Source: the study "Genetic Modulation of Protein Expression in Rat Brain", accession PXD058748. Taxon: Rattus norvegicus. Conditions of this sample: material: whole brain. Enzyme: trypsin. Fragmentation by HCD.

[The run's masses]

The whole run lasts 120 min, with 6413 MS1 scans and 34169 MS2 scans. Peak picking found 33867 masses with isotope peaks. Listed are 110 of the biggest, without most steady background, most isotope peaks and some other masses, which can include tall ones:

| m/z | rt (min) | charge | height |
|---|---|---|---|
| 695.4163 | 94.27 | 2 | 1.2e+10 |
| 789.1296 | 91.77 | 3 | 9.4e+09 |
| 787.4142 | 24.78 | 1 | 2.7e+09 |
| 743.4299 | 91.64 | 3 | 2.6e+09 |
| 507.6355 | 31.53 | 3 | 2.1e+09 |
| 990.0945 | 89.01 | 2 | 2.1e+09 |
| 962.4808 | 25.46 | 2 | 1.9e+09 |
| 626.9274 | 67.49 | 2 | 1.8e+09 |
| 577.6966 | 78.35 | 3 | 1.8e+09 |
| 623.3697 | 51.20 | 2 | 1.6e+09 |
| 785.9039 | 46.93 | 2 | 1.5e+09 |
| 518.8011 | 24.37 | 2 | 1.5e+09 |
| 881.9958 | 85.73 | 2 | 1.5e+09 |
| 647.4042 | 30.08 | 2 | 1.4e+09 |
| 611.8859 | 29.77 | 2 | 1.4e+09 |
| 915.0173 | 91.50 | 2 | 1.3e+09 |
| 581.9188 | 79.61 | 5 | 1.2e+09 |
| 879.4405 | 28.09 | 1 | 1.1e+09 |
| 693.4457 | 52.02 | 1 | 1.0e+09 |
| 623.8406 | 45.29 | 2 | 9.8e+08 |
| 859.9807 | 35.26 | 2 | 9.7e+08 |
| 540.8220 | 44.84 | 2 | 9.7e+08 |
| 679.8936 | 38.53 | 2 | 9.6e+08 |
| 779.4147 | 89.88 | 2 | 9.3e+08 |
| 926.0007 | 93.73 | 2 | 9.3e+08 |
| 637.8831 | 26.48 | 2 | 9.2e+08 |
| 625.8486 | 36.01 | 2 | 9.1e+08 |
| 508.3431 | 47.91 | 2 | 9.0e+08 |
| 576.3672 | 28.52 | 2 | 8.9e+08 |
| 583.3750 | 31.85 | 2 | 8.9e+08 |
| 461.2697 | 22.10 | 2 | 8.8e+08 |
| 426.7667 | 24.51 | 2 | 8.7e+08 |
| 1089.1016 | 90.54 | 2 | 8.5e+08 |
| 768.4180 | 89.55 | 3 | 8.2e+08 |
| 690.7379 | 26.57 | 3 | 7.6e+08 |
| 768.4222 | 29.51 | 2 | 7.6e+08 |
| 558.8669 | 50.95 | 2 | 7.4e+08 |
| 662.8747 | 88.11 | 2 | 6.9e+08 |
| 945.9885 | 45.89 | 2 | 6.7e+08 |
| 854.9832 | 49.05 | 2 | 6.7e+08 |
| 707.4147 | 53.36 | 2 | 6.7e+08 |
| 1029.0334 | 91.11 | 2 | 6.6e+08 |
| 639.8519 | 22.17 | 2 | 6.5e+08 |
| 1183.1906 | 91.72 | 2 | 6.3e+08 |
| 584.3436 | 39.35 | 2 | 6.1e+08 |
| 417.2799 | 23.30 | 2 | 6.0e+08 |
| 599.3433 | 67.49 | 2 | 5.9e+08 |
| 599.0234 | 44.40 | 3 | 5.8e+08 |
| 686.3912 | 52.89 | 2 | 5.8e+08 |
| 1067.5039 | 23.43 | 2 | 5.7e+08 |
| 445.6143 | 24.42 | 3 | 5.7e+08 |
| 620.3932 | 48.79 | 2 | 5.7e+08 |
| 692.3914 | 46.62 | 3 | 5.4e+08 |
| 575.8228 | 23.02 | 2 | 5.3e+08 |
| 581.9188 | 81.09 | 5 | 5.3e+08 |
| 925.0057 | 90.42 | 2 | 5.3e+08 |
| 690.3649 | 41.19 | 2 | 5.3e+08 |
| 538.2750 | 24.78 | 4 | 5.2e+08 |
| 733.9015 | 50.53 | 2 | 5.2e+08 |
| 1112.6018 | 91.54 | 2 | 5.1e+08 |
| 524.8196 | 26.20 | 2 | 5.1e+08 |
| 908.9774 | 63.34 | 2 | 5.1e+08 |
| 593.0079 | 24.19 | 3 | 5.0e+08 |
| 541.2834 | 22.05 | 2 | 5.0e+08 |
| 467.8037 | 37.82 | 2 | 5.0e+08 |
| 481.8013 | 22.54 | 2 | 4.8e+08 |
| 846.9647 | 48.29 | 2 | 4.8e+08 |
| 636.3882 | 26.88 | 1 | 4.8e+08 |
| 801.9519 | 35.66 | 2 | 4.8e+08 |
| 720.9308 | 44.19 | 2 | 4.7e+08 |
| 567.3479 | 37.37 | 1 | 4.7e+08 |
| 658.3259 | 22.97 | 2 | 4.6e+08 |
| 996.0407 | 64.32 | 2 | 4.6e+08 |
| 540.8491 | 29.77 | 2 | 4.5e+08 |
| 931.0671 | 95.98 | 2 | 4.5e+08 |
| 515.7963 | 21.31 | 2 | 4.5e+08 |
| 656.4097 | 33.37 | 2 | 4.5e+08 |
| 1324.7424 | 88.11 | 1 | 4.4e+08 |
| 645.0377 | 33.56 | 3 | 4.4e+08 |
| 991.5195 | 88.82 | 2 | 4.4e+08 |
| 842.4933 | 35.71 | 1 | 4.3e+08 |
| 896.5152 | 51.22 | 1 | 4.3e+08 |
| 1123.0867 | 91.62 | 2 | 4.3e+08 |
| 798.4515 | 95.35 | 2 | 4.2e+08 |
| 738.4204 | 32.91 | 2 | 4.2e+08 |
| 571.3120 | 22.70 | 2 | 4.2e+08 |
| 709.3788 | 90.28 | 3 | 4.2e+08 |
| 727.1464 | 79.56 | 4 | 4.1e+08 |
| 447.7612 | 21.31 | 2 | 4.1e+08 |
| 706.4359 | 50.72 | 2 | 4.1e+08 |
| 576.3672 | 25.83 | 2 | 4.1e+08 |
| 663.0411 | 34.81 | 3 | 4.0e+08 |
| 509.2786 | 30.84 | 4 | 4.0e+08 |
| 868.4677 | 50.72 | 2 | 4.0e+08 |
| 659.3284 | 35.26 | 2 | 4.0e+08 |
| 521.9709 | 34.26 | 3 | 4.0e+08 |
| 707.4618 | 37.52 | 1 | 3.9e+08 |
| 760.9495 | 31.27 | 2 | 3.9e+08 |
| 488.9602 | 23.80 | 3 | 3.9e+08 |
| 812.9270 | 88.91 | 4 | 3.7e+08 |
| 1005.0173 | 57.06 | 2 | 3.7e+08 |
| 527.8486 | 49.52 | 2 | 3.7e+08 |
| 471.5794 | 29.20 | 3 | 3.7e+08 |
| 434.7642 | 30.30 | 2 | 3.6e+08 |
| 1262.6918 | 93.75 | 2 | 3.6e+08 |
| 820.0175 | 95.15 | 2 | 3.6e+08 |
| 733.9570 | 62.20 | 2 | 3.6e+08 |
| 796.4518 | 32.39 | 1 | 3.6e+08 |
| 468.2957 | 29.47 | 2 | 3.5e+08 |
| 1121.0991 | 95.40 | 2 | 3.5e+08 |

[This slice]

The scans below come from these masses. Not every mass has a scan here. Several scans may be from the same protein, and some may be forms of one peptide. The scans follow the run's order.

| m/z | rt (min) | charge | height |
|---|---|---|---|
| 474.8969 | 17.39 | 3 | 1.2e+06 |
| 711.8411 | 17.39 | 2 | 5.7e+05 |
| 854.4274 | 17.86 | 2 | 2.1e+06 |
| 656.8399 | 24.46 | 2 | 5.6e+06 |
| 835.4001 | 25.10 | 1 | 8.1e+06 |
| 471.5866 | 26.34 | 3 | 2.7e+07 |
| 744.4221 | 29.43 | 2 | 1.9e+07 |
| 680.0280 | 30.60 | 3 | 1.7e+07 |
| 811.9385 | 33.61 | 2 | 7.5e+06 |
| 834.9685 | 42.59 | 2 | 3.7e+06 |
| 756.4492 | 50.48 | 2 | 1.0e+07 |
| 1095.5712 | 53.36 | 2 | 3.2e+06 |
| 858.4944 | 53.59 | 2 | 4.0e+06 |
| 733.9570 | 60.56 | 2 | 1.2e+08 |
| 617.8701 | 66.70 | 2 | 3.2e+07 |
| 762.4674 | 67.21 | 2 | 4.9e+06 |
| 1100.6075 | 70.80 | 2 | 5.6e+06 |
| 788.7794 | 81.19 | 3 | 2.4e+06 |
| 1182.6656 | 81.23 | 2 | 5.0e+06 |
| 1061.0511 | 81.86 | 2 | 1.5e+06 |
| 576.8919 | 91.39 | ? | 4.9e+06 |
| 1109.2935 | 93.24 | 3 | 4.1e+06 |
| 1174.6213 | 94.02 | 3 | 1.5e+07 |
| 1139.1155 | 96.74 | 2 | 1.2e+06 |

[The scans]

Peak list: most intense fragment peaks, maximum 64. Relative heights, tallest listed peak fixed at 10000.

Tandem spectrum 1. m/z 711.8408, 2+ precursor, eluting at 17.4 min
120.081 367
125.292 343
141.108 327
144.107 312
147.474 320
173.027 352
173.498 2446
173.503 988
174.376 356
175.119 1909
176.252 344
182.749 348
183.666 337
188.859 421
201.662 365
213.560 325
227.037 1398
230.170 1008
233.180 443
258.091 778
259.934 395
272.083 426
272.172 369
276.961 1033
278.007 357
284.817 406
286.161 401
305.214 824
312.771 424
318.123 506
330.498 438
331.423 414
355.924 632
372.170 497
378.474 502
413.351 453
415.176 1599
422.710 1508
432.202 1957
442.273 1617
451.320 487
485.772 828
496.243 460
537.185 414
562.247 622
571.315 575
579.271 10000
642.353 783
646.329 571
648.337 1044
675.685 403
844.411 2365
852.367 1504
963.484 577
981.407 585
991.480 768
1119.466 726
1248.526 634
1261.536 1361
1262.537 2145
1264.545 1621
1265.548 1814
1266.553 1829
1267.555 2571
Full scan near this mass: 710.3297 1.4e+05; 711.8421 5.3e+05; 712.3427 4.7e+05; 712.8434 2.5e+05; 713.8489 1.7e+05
ID: (+304.21)-HEASDFPC(+57.02)R - secure
Assigned peaks:
579.271: y4
844.411: b5
432.202: y3
175.119: y1
442.273: b1
415.176: y3-NH3
422.710: b5^2
852.367: y7
305.214: cleaved tag
642.353: b3
258.091: int(PC(+57.02))
991.480: b6
562.247: y4-NH3
981.407: y8
963.484: a6
571.315: b2
318.123: y2-NH3
496.243: b6^2
120.081: F immonium

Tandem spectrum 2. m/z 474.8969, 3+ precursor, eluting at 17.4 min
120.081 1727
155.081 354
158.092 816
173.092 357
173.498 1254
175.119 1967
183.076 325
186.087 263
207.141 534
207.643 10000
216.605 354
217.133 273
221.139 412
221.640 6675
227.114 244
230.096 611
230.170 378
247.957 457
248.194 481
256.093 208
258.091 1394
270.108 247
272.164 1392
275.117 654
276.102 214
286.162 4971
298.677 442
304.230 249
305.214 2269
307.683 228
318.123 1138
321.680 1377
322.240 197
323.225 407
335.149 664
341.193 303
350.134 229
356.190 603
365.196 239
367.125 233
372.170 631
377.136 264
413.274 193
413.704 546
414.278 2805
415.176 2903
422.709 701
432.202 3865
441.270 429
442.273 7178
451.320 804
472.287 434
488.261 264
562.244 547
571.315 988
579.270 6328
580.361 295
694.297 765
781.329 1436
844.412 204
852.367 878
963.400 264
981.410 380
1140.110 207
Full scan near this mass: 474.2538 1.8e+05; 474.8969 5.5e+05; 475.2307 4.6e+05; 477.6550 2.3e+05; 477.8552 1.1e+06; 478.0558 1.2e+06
The same neutral mass as scan 1, at another charge and at about the same time. The peaks in common include that scan's b2, b5, b5^2, y1, y3, y4, y7 and y8.
ID: (+304.21)-HEASDFPC(+57.02)R - secure
Assigned peaks:
442.273: b1
221.640: b1^2
579.270: y4
286.162: b2^2
432.202: y3
415.176: y3-NH3
414.278: a1
305.214: cleaved tag
175.119: y1
120.081: F immonium
781.329: y6
258.091: int(PC(+57.02))
321.680: b3^2
318.123: y2-NH3
571.315: b2
852.367: y7
158.092: y1-NH3
694.297: y5
422.709: b5^2
335.149: y2
230.096: int(PC(+57.02)-CO)
356.190: b4-H2O^2
562.244: y4-NH3
413.704: b5-H2O^2
981.410: y8
216.605: y3^2
963.400: y8-H2O
365.196: b4^2
350.134: int(SDF)
844.412: b5

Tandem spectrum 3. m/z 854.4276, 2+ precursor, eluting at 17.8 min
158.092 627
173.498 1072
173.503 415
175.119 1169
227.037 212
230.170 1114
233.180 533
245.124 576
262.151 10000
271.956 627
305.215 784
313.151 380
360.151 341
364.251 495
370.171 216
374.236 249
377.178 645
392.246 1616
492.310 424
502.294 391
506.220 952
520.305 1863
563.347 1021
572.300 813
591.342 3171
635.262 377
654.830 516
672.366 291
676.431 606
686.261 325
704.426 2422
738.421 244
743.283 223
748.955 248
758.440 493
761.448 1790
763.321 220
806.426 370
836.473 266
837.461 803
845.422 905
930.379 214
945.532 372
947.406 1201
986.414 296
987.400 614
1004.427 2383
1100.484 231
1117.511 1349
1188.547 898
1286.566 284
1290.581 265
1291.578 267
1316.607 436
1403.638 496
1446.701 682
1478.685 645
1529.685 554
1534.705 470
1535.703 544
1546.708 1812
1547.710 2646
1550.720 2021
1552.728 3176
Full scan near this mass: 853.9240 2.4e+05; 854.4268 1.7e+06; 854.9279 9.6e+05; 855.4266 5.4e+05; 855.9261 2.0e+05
ID: (+304.21)-SQALGPSQEEDSR - secure
Assigned peaks:
262.151: y2
591.342: b3
704.426: b4
1004.427: y9
520.305: b2
761.448: b5
392.246: b1
1117.511: y10
947.406: y8
175.119: y1
563.347: a3
506.220: y4
845.422: parent-H2O^2
1188.547: y11
305.215: cleaved tag
1446.701: b11
377.178: y3
158.092: y1-NH3
987.400: y9-NH3
676.431: a4
245.124: y2-NH3
364.251: a1
1316.607: y12
492.310: a2
502.294: b2-H2O
313.151: int(PSQ)
635.262: y5
945.532: b7
360.151: y3-NH3
686.261: int(PSQEED)
986.414: y9-H2O
1100.484: y10-NH3
763.321: y6
370.171: int(GPSQ)
930.379: y8-NH3

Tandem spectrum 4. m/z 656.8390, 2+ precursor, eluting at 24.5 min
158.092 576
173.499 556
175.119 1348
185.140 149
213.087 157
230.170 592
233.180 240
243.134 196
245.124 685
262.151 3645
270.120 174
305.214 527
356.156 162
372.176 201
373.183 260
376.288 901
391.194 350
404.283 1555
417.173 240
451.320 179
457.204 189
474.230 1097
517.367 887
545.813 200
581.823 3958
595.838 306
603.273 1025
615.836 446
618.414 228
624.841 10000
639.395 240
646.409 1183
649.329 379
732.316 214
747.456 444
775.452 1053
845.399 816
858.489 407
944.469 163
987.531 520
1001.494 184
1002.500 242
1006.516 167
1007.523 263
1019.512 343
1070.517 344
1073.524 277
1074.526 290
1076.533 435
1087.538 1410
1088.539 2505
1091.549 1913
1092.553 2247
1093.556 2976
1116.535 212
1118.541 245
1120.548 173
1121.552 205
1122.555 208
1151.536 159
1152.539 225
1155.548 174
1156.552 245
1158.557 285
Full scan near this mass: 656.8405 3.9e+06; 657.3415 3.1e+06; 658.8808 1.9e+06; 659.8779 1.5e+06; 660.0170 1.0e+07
ID: (+304.21)-VLEEM(+15.99)ESR - secure
Assigned peaks:
624.841: parent-CH4SO^2
262.151: y2
404.283: b1
175.119: y1
646.409: b3
474.230: y4-CH4SO
775.452: b4
603.273: y5-CH4SO
376.288: a1
517.367: b2
845.399: y7-CH4SO
245.124: y2-NH3
158.092: y1-NH3
305.214: cleaved tag
987.531: b6-CH4SO
747.456: a4
858.489: b5-CH4SO
391.194: y3
373.183: y3-H2O
618.414: a3
732.316: y6-CH4SO
1122.555: b7-H2O iso2
1121.552: b7-H2O iso1
372.176: int(LEE)
1120.548: b7-H2O

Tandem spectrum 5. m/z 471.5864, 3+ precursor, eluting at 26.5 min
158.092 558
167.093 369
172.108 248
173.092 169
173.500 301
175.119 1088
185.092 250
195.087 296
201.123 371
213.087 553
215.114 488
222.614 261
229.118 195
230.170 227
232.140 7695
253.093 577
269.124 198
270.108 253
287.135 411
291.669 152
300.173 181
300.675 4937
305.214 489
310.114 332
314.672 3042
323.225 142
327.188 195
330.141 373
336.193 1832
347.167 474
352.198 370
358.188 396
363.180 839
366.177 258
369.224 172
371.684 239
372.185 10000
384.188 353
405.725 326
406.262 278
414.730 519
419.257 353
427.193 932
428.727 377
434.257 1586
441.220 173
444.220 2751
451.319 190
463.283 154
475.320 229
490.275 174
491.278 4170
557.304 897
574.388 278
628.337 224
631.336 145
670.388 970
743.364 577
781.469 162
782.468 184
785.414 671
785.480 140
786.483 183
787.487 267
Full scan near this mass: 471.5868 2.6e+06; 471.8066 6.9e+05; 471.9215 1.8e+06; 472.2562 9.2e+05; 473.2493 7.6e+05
ID: (+304.21)-EGHDLLPDGR - secure
Assigned peaks:
372.185: b4^2
232.140: y2
491.278: b2
314.672: b3^2
444.220: y4
434.257: b1
175.119: y1
670.388: y6
427.193: y4-NH3
557.304: y5
363.180: b4-H2O^2
785.414: y7
253.093: int(HD)
743.364: b4
158.092: y1-NH3
213.087: int(PD)
305.214: cleaved tag
215.114: y2-NH3
347.167: y3
428.727: b5^2
330.141: y3-NH3
201.123: int(DL-CO)
167.093: int(GH-CO)
310.114: int(GHD)
195.087: int(GH)
406.262: a1
222.614: y4^2
366.177: int(HDL)
270.108: int(PDG)
185.092: int(PD-CO)
628.337: b3
229.118: int(DL)
327.188: y6-NH3^2
463.283: a2

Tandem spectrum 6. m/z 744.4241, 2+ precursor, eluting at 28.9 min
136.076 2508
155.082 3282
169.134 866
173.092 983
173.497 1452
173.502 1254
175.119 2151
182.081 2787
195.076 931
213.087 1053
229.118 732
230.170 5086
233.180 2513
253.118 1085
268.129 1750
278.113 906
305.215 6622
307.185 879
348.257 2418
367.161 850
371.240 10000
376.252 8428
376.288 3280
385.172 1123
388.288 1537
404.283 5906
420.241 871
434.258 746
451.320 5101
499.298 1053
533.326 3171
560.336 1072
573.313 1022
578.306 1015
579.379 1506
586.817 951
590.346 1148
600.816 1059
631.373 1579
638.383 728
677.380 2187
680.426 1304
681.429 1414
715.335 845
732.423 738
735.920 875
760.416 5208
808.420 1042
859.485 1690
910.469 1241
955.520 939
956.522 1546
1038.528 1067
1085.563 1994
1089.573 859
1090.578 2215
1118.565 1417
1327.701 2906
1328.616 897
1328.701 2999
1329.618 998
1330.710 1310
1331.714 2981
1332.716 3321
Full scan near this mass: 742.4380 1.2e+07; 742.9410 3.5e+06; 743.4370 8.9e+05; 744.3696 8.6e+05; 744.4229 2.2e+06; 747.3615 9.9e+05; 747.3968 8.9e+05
ID: (+304.21)-VEGSMTQK(+304.21) - secure
Assigned peaks:
305.215: cleaved tag
404.283: b1
451.320: y1
376.288: a1
533.326: b2
677.380: b4
579.379: y2
680.426: y3
590.346: b3
808.420: b5
955.520: y6

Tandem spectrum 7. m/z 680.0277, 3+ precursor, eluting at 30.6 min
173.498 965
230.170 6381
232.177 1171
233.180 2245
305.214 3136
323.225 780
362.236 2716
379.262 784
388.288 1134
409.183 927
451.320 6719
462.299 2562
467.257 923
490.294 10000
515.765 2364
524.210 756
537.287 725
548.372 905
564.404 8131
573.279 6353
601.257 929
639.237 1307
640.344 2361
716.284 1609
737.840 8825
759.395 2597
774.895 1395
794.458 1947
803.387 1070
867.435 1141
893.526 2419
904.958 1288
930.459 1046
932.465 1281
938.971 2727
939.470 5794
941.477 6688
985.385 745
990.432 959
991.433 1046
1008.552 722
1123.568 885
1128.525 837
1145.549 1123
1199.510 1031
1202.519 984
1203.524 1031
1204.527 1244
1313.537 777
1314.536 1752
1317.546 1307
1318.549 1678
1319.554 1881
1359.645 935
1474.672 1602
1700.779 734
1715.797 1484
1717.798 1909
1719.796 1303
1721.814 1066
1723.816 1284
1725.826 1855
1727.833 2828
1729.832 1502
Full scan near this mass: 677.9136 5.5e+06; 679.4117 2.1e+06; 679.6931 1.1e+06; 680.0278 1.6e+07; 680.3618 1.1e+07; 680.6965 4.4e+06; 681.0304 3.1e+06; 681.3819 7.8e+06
ID: (+304.21)-GQPGDRDDVDDLK(+304.21) - secure
Assigned peaks:
490.294: b2
737.840: b11^2
564.404: y2
451.320: y1
573.279: b8^2
305.214: cleaved tag
362.236: b1
759.395: b5
462.299: a2
893.526: y5
515.765: b7^2
640.344: y8^2
794.458: y4
1474.672: b11
774.895: y11^2
1145.549: b8
1359.645: b10
1128.525: b8-NH3
1008.552: y6

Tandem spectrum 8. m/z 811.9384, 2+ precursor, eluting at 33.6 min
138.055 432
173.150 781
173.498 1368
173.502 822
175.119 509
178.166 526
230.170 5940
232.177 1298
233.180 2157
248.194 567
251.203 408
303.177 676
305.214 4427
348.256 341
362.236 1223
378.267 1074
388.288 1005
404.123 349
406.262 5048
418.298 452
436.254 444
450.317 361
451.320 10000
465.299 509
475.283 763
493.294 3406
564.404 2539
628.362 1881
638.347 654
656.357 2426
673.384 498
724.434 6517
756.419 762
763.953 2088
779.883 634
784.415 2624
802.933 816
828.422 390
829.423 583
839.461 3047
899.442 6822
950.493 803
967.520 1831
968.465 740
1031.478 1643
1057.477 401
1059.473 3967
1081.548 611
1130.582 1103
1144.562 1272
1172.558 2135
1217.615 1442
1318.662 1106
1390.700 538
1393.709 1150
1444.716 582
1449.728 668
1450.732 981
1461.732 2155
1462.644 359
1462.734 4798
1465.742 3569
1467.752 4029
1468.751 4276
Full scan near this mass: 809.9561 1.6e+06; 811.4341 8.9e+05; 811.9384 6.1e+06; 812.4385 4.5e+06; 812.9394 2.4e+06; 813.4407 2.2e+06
ID: (+304.21)-TSYQDC(+57.02)IK(+304.21) - secure
Assigned peaks:
451.320: y1
899.442: b5
724.434: y3
406.262: b1
305.214: cleaved tag
1059.473: b6
493.294: b2
839.461: y4
784.415: b4
564.404: y2
656.357: b3
1172.558: b7
628.362: a3
967.520: y5
1031.478: a6
1217.615: y7
1144.562: a7
1130.582: y6
378.267: a1
802.933: parent-H2O^2
950.493: y5-NH3
475.283: b2-H2O
756.419: a4
638.347: b3-H2O
465.299: a2
404.123: int(QDC(+57.02))

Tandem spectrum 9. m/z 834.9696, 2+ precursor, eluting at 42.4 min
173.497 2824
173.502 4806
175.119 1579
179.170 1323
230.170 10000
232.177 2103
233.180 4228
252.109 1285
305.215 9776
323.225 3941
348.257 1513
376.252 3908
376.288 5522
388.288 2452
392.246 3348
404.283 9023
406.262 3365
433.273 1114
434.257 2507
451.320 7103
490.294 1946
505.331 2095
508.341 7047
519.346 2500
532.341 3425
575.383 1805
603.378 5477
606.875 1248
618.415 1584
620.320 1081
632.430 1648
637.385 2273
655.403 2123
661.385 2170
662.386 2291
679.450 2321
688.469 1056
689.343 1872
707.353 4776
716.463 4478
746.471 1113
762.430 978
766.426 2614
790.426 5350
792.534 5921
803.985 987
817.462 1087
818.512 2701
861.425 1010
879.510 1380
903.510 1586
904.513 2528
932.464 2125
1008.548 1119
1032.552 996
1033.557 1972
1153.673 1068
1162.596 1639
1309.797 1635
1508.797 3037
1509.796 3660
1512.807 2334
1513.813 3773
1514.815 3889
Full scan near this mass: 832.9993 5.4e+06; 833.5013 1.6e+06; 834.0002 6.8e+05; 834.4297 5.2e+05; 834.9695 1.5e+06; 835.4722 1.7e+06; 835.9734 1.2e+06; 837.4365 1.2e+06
ID: (+304.21)-VQEEIEEGK(+304.21) - secure
Assigned peaks:
305.215: cleaved tag
404.283: b1
451.320: y1
508.341: y2
376.288: a1
790.426: b4
532.341: b2
766.426: y4
637.385: y3
661.385: b3
903.510: b5
879.510: y5
1008.548: y6
1032.552: b6
762.430: a4

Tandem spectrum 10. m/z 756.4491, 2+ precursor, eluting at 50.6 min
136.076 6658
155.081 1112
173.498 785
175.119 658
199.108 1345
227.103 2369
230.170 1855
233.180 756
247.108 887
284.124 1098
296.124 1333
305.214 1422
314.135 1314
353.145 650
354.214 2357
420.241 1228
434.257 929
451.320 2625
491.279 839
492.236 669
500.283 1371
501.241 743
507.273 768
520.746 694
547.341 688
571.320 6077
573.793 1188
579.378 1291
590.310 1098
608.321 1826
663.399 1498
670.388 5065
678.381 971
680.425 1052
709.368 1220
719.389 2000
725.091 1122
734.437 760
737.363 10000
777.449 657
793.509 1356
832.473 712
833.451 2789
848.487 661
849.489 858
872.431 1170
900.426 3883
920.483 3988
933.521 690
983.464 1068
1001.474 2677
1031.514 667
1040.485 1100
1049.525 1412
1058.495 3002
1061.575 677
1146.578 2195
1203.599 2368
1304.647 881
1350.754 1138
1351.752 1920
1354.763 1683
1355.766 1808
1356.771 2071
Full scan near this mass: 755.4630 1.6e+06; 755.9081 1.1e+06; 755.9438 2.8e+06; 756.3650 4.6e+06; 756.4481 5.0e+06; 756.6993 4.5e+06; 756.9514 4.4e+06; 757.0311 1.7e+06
ID: (+304.21)-GELDLTGAK(+304.21) - probable
Assigned peaks:
451.320: y1
719.389: b4
663.399: y4-NH3
305.214: cleaved tag
793.509: y5
579.378: y3
680.425: y4
491.279: b2
832.473: b5
933.521: b6
1061.575: b8

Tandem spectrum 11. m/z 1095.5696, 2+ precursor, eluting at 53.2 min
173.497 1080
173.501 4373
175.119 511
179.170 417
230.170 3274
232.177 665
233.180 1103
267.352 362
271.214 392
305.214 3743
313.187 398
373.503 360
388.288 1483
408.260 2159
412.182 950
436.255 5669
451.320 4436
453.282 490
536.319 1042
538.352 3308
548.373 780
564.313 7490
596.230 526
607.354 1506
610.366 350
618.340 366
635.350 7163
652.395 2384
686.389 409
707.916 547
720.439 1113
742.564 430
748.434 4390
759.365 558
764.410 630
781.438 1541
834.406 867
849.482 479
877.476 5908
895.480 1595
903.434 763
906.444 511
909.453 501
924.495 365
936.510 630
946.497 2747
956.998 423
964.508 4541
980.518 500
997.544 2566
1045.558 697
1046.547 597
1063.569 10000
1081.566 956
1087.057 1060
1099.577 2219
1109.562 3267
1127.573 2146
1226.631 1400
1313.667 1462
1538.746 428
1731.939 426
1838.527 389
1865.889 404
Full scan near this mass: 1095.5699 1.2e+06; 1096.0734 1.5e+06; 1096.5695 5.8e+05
ID: (+304.21)-MQALESYPANENSK(+304.21) - secure
Assigned peaks:
1063.569: y7
564.313: b2
635.350: b3
877.476: b5
436.255: b1
964.508: b6
451.320: y1
748.434: b4
305.214: cleaved tag
538.352: y2
1109.562: b7-H2O
946.497: b6-H2O
652.395: y3
1099.577: a7
408.260: a1
1127.573: b7
895.480: y5
781.438: y4
607.354: a3
1313.667: y9
1226.631: y8
720.439: a4
1087.057: parent-NH3^2
536.319: a2
412.182: int(PANE)
1045.558: y7-H2O
764.410: y4-NH3
936.510: a6
1046.547: y7-NH3
849.482: a5
1538.746: b11
313.187: int(QAL)

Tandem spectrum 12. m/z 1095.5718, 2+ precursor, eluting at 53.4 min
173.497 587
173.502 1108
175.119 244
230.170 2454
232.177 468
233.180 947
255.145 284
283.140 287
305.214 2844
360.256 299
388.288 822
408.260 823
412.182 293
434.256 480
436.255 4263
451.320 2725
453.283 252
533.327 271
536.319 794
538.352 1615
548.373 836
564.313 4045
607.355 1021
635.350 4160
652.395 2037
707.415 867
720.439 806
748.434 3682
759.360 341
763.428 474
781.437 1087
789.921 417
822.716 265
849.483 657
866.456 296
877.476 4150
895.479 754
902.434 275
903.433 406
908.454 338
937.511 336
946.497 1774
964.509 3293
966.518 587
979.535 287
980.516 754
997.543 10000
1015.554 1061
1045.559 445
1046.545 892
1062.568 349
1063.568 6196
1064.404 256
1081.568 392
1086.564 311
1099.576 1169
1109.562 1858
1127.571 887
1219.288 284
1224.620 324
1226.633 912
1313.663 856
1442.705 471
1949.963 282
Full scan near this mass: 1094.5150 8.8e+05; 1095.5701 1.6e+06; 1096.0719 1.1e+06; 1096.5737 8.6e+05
The same precursor as scan 11 and at about the same time. The peaks in common include that scan's y1, y2, y3, y4, y5, y7, y8 and y9.
ID: (+304.21)-MQALESYPANENSK(+304.21) - secure
Assigned peaks:
1063.568: y7
436.255: b1
635.350: b3
877.476: b5
564.313: b2
748.434: b4
964.509: b6
305.214: cleaved tag
451.320: y1
652.395: y3
1109.562: b7-H2O
946.497: b6-H2O
538.352: y2
1099.576: a7
781.437: y4
607.355: a3
1226.633: y8
1046.545: y7-NH3
1127.571: b7
1313.663: y9
408.260: a1
720.439: a4
536.319: a2
895.479: y5
849.483: a5
966.518: y6
763.428: y4-H2O
1442.705: y10
1045.559: y7-H2O
1224.620: b8
1086.564: parent-H2O^2
412.182: int(PANE)
283.140: int(PAN)

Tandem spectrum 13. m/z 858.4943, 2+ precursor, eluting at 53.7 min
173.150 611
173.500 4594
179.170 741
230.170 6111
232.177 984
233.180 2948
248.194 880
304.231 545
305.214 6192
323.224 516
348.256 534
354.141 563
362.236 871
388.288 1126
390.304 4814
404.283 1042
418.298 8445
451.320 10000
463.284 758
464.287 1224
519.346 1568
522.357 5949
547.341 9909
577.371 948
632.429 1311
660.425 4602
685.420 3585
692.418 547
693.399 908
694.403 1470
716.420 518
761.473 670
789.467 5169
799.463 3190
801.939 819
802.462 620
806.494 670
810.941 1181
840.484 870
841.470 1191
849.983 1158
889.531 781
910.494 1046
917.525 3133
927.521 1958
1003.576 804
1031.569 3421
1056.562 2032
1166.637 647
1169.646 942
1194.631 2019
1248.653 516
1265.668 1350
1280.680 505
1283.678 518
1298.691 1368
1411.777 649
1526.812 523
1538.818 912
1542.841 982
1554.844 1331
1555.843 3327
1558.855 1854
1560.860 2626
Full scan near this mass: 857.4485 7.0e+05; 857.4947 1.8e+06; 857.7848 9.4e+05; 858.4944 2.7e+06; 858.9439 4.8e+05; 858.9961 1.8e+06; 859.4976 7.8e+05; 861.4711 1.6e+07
ID: (+304.21)-IEIEQNYAK(+304.21) - secure
Assigned peaks:
451.320: y1
547.341: b2
418.298: b1
305.214: cleaved tag
522.357: y2
789.467: b4
390.304: a1
660.425: b3
685.420: y3
1031.569: b6
799.463: y4
917.525: b5
1056.562: y6
1194.631: b7
927.521: y5
519.346: a2
1298.691: y8
1265.668: b8
632.429: a3
849.983: parent-NH3^2
910.494: y5-NH3
1169.646: y7
1003.576: a6
889.531: a5
761.473: a4
1166.637: a7
1248.653: b8-NH3
1280.680: y8-H2O

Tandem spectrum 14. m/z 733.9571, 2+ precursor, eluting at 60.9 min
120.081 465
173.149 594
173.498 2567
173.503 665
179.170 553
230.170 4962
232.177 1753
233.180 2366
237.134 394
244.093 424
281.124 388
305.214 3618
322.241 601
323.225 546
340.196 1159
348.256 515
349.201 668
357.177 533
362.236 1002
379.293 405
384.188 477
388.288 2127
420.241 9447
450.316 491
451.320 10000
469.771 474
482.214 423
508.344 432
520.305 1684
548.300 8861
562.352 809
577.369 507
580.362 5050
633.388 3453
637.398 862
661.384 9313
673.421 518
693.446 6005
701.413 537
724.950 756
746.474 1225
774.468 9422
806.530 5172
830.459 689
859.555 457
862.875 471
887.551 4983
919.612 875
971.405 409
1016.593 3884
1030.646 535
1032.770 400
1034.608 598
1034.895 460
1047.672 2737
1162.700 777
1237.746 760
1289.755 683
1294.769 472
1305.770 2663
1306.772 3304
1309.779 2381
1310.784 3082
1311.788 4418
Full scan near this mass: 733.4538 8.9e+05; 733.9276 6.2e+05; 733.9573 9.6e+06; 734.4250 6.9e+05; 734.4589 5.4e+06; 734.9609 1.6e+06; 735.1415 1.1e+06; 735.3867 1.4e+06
ID: (+304.21)-DQILLEK(+304.21) - uncertain; alternatively (+304.21)-DQLLLEK(+304.21) - uncertain
The sequence fits with Ile and with Leu.
Assigned peaks under the best match:
451.320: y1
420.241: b1
774.468: b4
661.384: b3
548.300: b2
693.446: y3
806.530: y4
580.362: y2
887.551: b5
1016.593: b6
305.214: cleaved tag
633.388: a3
1047.672: y6
520.305: a2
746.474: a4
919.612: y5
562.352: y2-H2O
724.950: parent-H2O^2
1030.646: y6-NH3
859.555: a5

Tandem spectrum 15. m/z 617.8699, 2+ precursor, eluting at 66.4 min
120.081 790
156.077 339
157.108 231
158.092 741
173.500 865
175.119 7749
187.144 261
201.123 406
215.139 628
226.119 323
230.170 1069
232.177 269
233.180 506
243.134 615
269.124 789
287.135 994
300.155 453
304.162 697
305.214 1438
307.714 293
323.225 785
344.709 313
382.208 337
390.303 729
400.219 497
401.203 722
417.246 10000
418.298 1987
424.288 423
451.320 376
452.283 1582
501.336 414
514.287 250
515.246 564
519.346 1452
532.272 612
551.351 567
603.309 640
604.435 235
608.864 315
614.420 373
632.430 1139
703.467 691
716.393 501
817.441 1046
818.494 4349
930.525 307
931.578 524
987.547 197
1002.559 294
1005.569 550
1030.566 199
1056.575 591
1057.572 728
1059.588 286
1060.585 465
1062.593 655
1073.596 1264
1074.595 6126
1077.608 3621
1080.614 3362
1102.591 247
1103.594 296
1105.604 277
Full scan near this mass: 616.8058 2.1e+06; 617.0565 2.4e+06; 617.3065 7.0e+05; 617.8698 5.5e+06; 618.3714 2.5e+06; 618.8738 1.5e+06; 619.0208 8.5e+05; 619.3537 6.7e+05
ID: (+304.21)-LTLADIER - secure
Assigned peaks:
417.246: y3
175.119: y1
818.494: b5
418.298: b1
519.346: b2
305.214: cleaved tag
632.430: b3
817.441: y7
287.135: y2-NH3
158.092: y1-NH3
390.303: a1
401.203: int(TLAD)
304.162: y2
703.467: b4
603.309: y5
215.139: int(TL)
243.134: int(IE)
532.272: y4
515.246: y4-NH3
931.578: b6
716.393: y6
400.219: y3-NH3
300.155: int(LAD)
501.336: b2-H2O
614.420: b3-H2O
608.864: parent-H2O^2
187.144: int(TL-CO)
604.435: a3
157.108: y1-H2O

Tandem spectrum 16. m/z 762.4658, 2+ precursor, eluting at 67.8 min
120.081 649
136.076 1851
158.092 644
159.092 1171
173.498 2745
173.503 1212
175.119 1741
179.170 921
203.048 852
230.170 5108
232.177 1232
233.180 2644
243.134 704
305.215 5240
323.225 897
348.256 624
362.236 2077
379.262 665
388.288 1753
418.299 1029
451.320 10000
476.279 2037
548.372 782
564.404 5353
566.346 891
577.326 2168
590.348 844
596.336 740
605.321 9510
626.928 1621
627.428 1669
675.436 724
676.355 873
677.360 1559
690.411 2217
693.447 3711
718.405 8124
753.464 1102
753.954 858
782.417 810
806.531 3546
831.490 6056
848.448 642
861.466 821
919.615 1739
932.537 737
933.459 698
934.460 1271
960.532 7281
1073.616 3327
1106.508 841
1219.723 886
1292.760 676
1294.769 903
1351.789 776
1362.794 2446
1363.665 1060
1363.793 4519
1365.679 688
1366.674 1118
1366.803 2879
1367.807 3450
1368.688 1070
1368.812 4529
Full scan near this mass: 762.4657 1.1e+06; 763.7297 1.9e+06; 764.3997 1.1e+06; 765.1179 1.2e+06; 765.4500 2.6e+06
ID: (+304.21)-GNEILELK(+304.21) - secure
Assigned peaks:
451.320: y1
605.321: b3
718.405: b4
960.532: b6
831.490: b5
564.404: y2
305.215: cleaved tag
693.447: y3
806.531: y4
1073.616: b7
690.411: a4
577.326: a3
362.236: b1
476.279: b2
919.615: y5
753.464: parent-H2O^2
753.954: parent-NH3^2
932.537: a6
675.436: y3-H2O
243.134: int(EI)

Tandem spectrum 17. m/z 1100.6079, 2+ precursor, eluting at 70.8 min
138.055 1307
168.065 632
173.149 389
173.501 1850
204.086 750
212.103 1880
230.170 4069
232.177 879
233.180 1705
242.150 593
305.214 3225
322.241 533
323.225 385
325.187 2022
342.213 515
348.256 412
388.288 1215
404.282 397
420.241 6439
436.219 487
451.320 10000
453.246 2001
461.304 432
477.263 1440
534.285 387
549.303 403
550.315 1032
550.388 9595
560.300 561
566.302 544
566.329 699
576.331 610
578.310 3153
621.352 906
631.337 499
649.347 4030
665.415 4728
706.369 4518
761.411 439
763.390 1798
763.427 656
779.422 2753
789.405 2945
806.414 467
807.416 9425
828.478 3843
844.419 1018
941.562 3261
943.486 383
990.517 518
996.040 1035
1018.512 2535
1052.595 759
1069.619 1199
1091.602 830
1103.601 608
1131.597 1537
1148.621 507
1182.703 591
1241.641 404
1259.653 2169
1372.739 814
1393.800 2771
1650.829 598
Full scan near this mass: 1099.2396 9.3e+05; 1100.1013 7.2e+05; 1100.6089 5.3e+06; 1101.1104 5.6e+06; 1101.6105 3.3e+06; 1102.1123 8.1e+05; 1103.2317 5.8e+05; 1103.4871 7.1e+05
ID: (+304.21)-DGTAGTPNLQLYDVK(+304.21) - secure
Assigned peaks:
451.320: y1
550.388: y2
807.416: b6
420.241: b1
665.415: y3
706.369: b5
649.347: b4
828.478: y4
941.562: y5
305.214: cleaved tag
578.310: b3
789.405: b6-H2O
1393.800: y9
779.422: a6
1018.512: b8
1259.653: b10
325.187: int(PNL)
453.246: int(PNLQ)
212.103: int(PN)
1131.597: b9
477.263: b2
1069.619: y6
550.315: a3
621.352: a4
1091.602: parent-H2O^2
1372.739: b11
1052.595: y6-NH3
566.329: int(PNLQL)
1103.601: a9
1650.829: b13
242.150: int(LQ)
1182.703: y7
560.300: b3-H2O
990.517: a8
631.337: b4-H2O
1241.641: b10-H2O

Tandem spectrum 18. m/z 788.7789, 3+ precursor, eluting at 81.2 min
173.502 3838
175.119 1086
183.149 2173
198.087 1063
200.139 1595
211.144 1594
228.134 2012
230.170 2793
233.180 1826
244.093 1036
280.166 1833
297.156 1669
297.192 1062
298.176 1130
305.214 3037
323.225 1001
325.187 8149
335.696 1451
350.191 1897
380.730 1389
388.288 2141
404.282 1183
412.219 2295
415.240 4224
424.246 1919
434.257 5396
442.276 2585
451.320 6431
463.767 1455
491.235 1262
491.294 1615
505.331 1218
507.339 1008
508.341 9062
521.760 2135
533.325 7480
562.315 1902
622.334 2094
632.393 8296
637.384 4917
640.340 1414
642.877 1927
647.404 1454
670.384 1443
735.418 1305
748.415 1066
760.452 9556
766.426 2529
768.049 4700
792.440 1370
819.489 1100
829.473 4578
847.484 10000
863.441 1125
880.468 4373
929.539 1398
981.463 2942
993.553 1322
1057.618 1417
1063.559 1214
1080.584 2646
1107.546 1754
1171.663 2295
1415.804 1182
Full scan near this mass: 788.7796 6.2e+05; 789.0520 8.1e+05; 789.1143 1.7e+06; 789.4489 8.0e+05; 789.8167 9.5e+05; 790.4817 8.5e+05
ID: (+304.21)-EVVQSPLNISLNEEGK(+304.21) - secure
Assigned peaks:
847.484: b5
760.452: b4
508.341: y2
632.393: b3
325.187: int(PLN)
533.325: b2
451.320: y1
434.257: b1
637.384: y3
829.473: b5-H2O
880.468: y5
305.214: cleaved tag
1080.584: y7
766.426: y4
412.219: int(VQSP)
1171.663: b8
183.149: int(PL-CO)
228.134: int(VQ)
280.166: int(SPL-H2O)
200.139: int(VQ-CO)
211.144: int(PL)
1057.618: b7
993.553: y6
505.331: a2
1063.559: y7-NH3
298.176: int(SPL)
863.441: y5-NH3
819.489: a5
748.415: y4-H2O
244.093: int(NE)

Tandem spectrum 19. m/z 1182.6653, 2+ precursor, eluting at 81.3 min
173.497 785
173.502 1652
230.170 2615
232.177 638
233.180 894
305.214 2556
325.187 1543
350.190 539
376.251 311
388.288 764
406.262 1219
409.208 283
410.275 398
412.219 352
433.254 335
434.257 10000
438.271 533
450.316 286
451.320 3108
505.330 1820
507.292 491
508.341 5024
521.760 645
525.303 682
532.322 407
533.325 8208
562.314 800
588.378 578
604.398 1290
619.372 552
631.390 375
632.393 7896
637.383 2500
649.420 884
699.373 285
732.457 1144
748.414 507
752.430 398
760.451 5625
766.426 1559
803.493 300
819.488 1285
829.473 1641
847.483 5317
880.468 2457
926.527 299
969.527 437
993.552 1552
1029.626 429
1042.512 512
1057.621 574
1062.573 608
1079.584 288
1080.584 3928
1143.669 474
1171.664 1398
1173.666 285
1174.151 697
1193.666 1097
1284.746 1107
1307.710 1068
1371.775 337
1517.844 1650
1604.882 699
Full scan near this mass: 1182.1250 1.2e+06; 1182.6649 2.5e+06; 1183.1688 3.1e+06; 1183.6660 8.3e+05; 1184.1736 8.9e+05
Same neutral mass as scan 18, at another charge and at about the same time. Shared peaks include scan 18's b8, y1, y2, y3, y4, y5, y6 and y7.
ID: (+304.21)-EVVQSPLNISLNEEGK(+304.21) - secure
Assigned peaks:
434.257: b1
533.325: b2
632.393: b3
760.451: b4
847.483: b5
508.341: y2
1080.584: y7
451.320: y1
305.214: cleaved tag
637.383: y3
880.468: y5
505.330: a2
1517.844: y11
829.473: b5-H2O
766.426: y4
993.552: y6
325.187: int(PLN)
1171.664: b8
604.398: a3
819.488: a5
406.262: a1
732.457: a4
1284.746: b9
1193.666: y8
1307.710: y9
1604.882: y12
1174.151: parent-NH3^2
525.303: int(PLNIS)
1062.573: y7-H2O
1057.621: b7
619.372: y3-H2O
438.271: int(PLNI)
748.414: y4-H2O
1143.669: a8
1029.626: a7
412.219: int(VQSP)
1371.775: b10
926.527: b6-H2O
1173.666: parent-H2O^2

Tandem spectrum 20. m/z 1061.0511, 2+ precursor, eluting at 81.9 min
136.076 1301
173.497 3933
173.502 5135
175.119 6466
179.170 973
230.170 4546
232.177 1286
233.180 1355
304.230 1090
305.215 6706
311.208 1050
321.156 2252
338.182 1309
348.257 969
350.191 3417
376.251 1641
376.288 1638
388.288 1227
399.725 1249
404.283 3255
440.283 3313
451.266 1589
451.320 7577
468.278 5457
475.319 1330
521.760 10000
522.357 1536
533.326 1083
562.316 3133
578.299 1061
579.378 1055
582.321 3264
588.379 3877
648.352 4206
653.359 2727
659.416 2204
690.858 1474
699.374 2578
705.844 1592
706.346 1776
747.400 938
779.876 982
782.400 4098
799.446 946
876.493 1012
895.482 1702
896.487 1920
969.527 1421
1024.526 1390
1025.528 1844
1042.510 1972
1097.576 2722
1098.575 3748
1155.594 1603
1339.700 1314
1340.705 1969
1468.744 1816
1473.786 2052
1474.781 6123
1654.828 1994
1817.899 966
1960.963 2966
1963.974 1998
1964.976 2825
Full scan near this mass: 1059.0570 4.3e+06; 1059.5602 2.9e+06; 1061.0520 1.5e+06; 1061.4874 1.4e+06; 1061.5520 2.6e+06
ID: (+304.21)-YNAELESGNQFLLYR - secure
Assigned peaks:
305.215: cleaved tag
175.119: y1
468.278: b1
782.400: b4
440.283: a1
582.321: b2
653.359: b3
1097.576: y9
321.156: y2-NH3
1340.705: y11 iso1
896.487: b5 iso1
1468.744: y12
895.482: b5
451.266: y3
1024.526: b6
1339.700: y11
338.182: y2
136.076: Y immonium

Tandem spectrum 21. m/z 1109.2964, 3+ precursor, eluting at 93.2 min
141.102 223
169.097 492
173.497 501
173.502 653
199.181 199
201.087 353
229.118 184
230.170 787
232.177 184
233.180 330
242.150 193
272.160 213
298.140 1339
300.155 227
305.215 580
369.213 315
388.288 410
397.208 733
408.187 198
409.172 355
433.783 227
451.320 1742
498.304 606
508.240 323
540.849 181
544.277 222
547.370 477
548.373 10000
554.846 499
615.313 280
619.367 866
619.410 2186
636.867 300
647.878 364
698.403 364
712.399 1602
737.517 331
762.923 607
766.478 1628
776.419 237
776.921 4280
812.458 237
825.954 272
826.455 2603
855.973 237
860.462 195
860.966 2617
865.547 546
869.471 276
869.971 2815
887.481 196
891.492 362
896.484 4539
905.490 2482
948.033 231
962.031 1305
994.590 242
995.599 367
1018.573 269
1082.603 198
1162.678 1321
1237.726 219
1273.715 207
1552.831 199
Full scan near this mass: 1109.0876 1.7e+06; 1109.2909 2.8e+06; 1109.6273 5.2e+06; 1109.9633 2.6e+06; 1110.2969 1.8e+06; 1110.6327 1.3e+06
ID: (+304.21)-K(+304.21)EEIEGEEVSALIQPAEVFAPK(+304.21) - secure
Assigned peaks:
548.373: y2
896.484: b11-H2O^2
776.921: b8^2
869.971: b10^2
860.966: b10-H2O^2
826.455: b9^2
905.490: b11^2
619.410: y3
451.320: y1
766.478: y4
712.399: b7^2
298.140: int(PAE)
1162.678: y8
962.031: b12^2
619.367: b5^2
397.208: int(PAEV)
498.304: b3^2
305.215: cleaved tag
865.547: y5
554.846: b4^2
169.097: int(PA)
995.599: b3
647.878: b6^2
201.087: int(AE)
737.517: b1
636.867: y9-H2O^2
615.313: int(PAEVFA)
1018.573: b13^2
994.590: y6
300.155: int(IEG)
433.783: b2^2
141.102: int(PA-CO)
544.277: int(PAEVF)
1237.726: b5
272.160: int(SAL)
1273.715: y9-NH3
1552.831: b8
1082.603: b14^2
242.150: int(IQ)
229.118: int(EV)

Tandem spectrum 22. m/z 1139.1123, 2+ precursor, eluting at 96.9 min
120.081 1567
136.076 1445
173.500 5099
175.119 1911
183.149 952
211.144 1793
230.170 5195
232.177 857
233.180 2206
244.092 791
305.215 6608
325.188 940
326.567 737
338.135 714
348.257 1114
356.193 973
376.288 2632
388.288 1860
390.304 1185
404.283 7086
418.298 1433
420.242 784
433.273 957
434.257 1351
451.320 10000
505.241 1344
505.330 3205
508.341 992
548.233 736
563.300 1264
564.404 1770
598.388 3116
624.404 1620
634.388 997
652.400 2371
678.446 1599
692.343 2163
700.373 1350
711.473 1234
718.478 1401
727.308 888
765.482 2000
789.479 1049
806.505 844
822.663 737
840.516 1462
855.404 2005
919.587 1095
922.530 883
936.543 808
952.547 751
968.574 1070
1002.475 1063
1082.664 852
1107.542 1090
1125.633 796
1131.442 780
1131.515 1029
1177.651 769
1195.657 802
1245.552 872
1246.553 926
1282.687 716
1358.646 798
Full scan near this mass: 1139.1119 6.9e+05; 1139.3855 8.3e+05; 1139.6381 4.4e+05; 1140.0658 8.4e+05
ID: (+304.21)-EEEYFENIIQNLK(+304.21) - secure
Assigned peaks:
451.320: y1
305.215: cleaved tag
692.343: b3
855.404: b4
564.404: y2
678.446: y3
120.081: F immonium
136.076: Y immonium
434.257: b1
563.300: b2
919.587: y5
1002.475: b5
789.479: y4-NH3
1131.515: b6
356.193: int(IQN)
1246.553: b7 iso1
1245.552: b7
806.505: y4
1358.646: b8

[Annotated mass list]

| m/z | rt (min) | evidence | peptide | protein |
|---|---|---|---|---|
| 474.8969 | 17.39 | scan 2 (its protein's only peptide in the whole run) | (+304.21)-HEASDFPC(+57.02)R | Ptpn1 (rests on one peptide) |
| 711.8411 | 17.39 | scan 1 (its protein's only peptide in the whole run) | (+304.21)-HEASDFPC(+57.02)R | Ptpn1 (rests on one peptide) |
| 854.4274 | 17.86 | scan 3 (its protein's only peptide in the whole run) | (+304.21)-SQALGPSQEEDSR | Jcad (rests on one peptide) |
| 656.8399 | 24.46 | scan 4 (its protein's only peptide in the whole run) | (+304.21)-VLEEM(+15.99)ESR | Lin7c (rests on one peptide) |
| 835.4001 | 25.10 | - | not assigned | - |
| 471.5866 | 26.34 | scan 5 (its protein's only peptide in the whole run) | (+304.21)-EGHDLLPDGR | Matrilin-4 (A6JX79) (rests on one peptide) |
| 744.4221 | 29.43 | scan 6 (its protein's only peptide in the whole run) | (+304.21)-VEGSMTQK(+304.21) | Exoc2 (rests on one peptide) |
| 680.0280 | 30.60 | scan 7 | (+304.21)-GQPGDRDDVDDLK(+304.21) | Tpr |
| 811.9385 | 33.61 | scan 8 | (+304.21)-TSYQDC(+57.02)IK(+304.21) | Signal recognition particle receptor subunit beta (Q7TP24) |
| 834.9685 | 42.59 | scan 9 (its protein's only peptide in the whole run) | (+304.21)-VQEEIEEGK(+304.21) | Lhfpl2 (rests on one peptide) |
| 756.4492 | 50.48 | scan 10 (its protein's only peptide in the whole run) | (+304.21)-GELDLTGAK(+304.21) | Gtf2f2 (rests on one peptide) |
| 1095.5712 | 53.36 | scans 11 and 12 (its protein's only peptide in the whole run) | (+304.21)-MQALESYPANENSK(+304.21) | Rnmt (rests on one peptide) |
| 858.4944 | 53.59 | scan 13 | (+304.21)-IEIEQNYAK(+304.21) | Fnbp1l |
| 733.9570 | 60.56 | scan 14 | (+304.21)-DQILLEK(+304.21) (I or L uncertain) | Tpr (or a close relative) |
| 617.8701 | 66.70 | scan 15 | (+304.21)-LTLADIER | Slc25a12 |
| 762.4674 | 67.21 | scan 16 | (+304.21)-GNEILELK(+304.21) | Tpr |
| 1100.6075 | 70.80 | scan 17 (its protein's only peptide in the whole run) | (+304.21)-DGTAGTPNLQLYDVK(+304.21) | Eif2a (rests on one peptide) |
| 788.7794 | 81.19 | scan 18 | (+304.21)-EVVQSPLNISLNEEGK(+304.21) | Tpr |
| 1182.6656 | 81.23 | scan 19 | (+304.21)-EVVQSPLNISLNEEGK(+304.21) | Tpr |
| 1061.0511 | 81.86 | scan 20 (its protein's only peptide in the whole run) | (+304.21)-YNAELESGNQFLLYR | T-kininogen 2 (P08932) (rests on one peptide) |
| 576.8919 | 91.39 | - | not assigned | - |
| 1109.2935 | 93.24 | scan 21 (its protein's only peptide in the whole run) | (+304.21)-K(+304.21)EEIEGEEVSALIQPAEVFAPK(+304.21) | Sbf2 (rests on one peptide) |
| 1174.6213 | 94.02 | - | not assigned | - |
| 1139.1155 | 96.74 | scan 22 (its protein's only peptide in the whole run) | (+304.21)-EEEYFENIIQNLK(+304.21) | Mme (rests on one peptide) |

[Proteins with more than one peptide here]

- Scans 7, 14, 16, 18 and 19: 4 peptides of Nucleoprotein TPR (Tpr, F1MA98). These scans cover residues 216-223, 407-413, 926-938 and 1176-1191 of its 2360 residues. 1 of the peptides could also come from a close relative.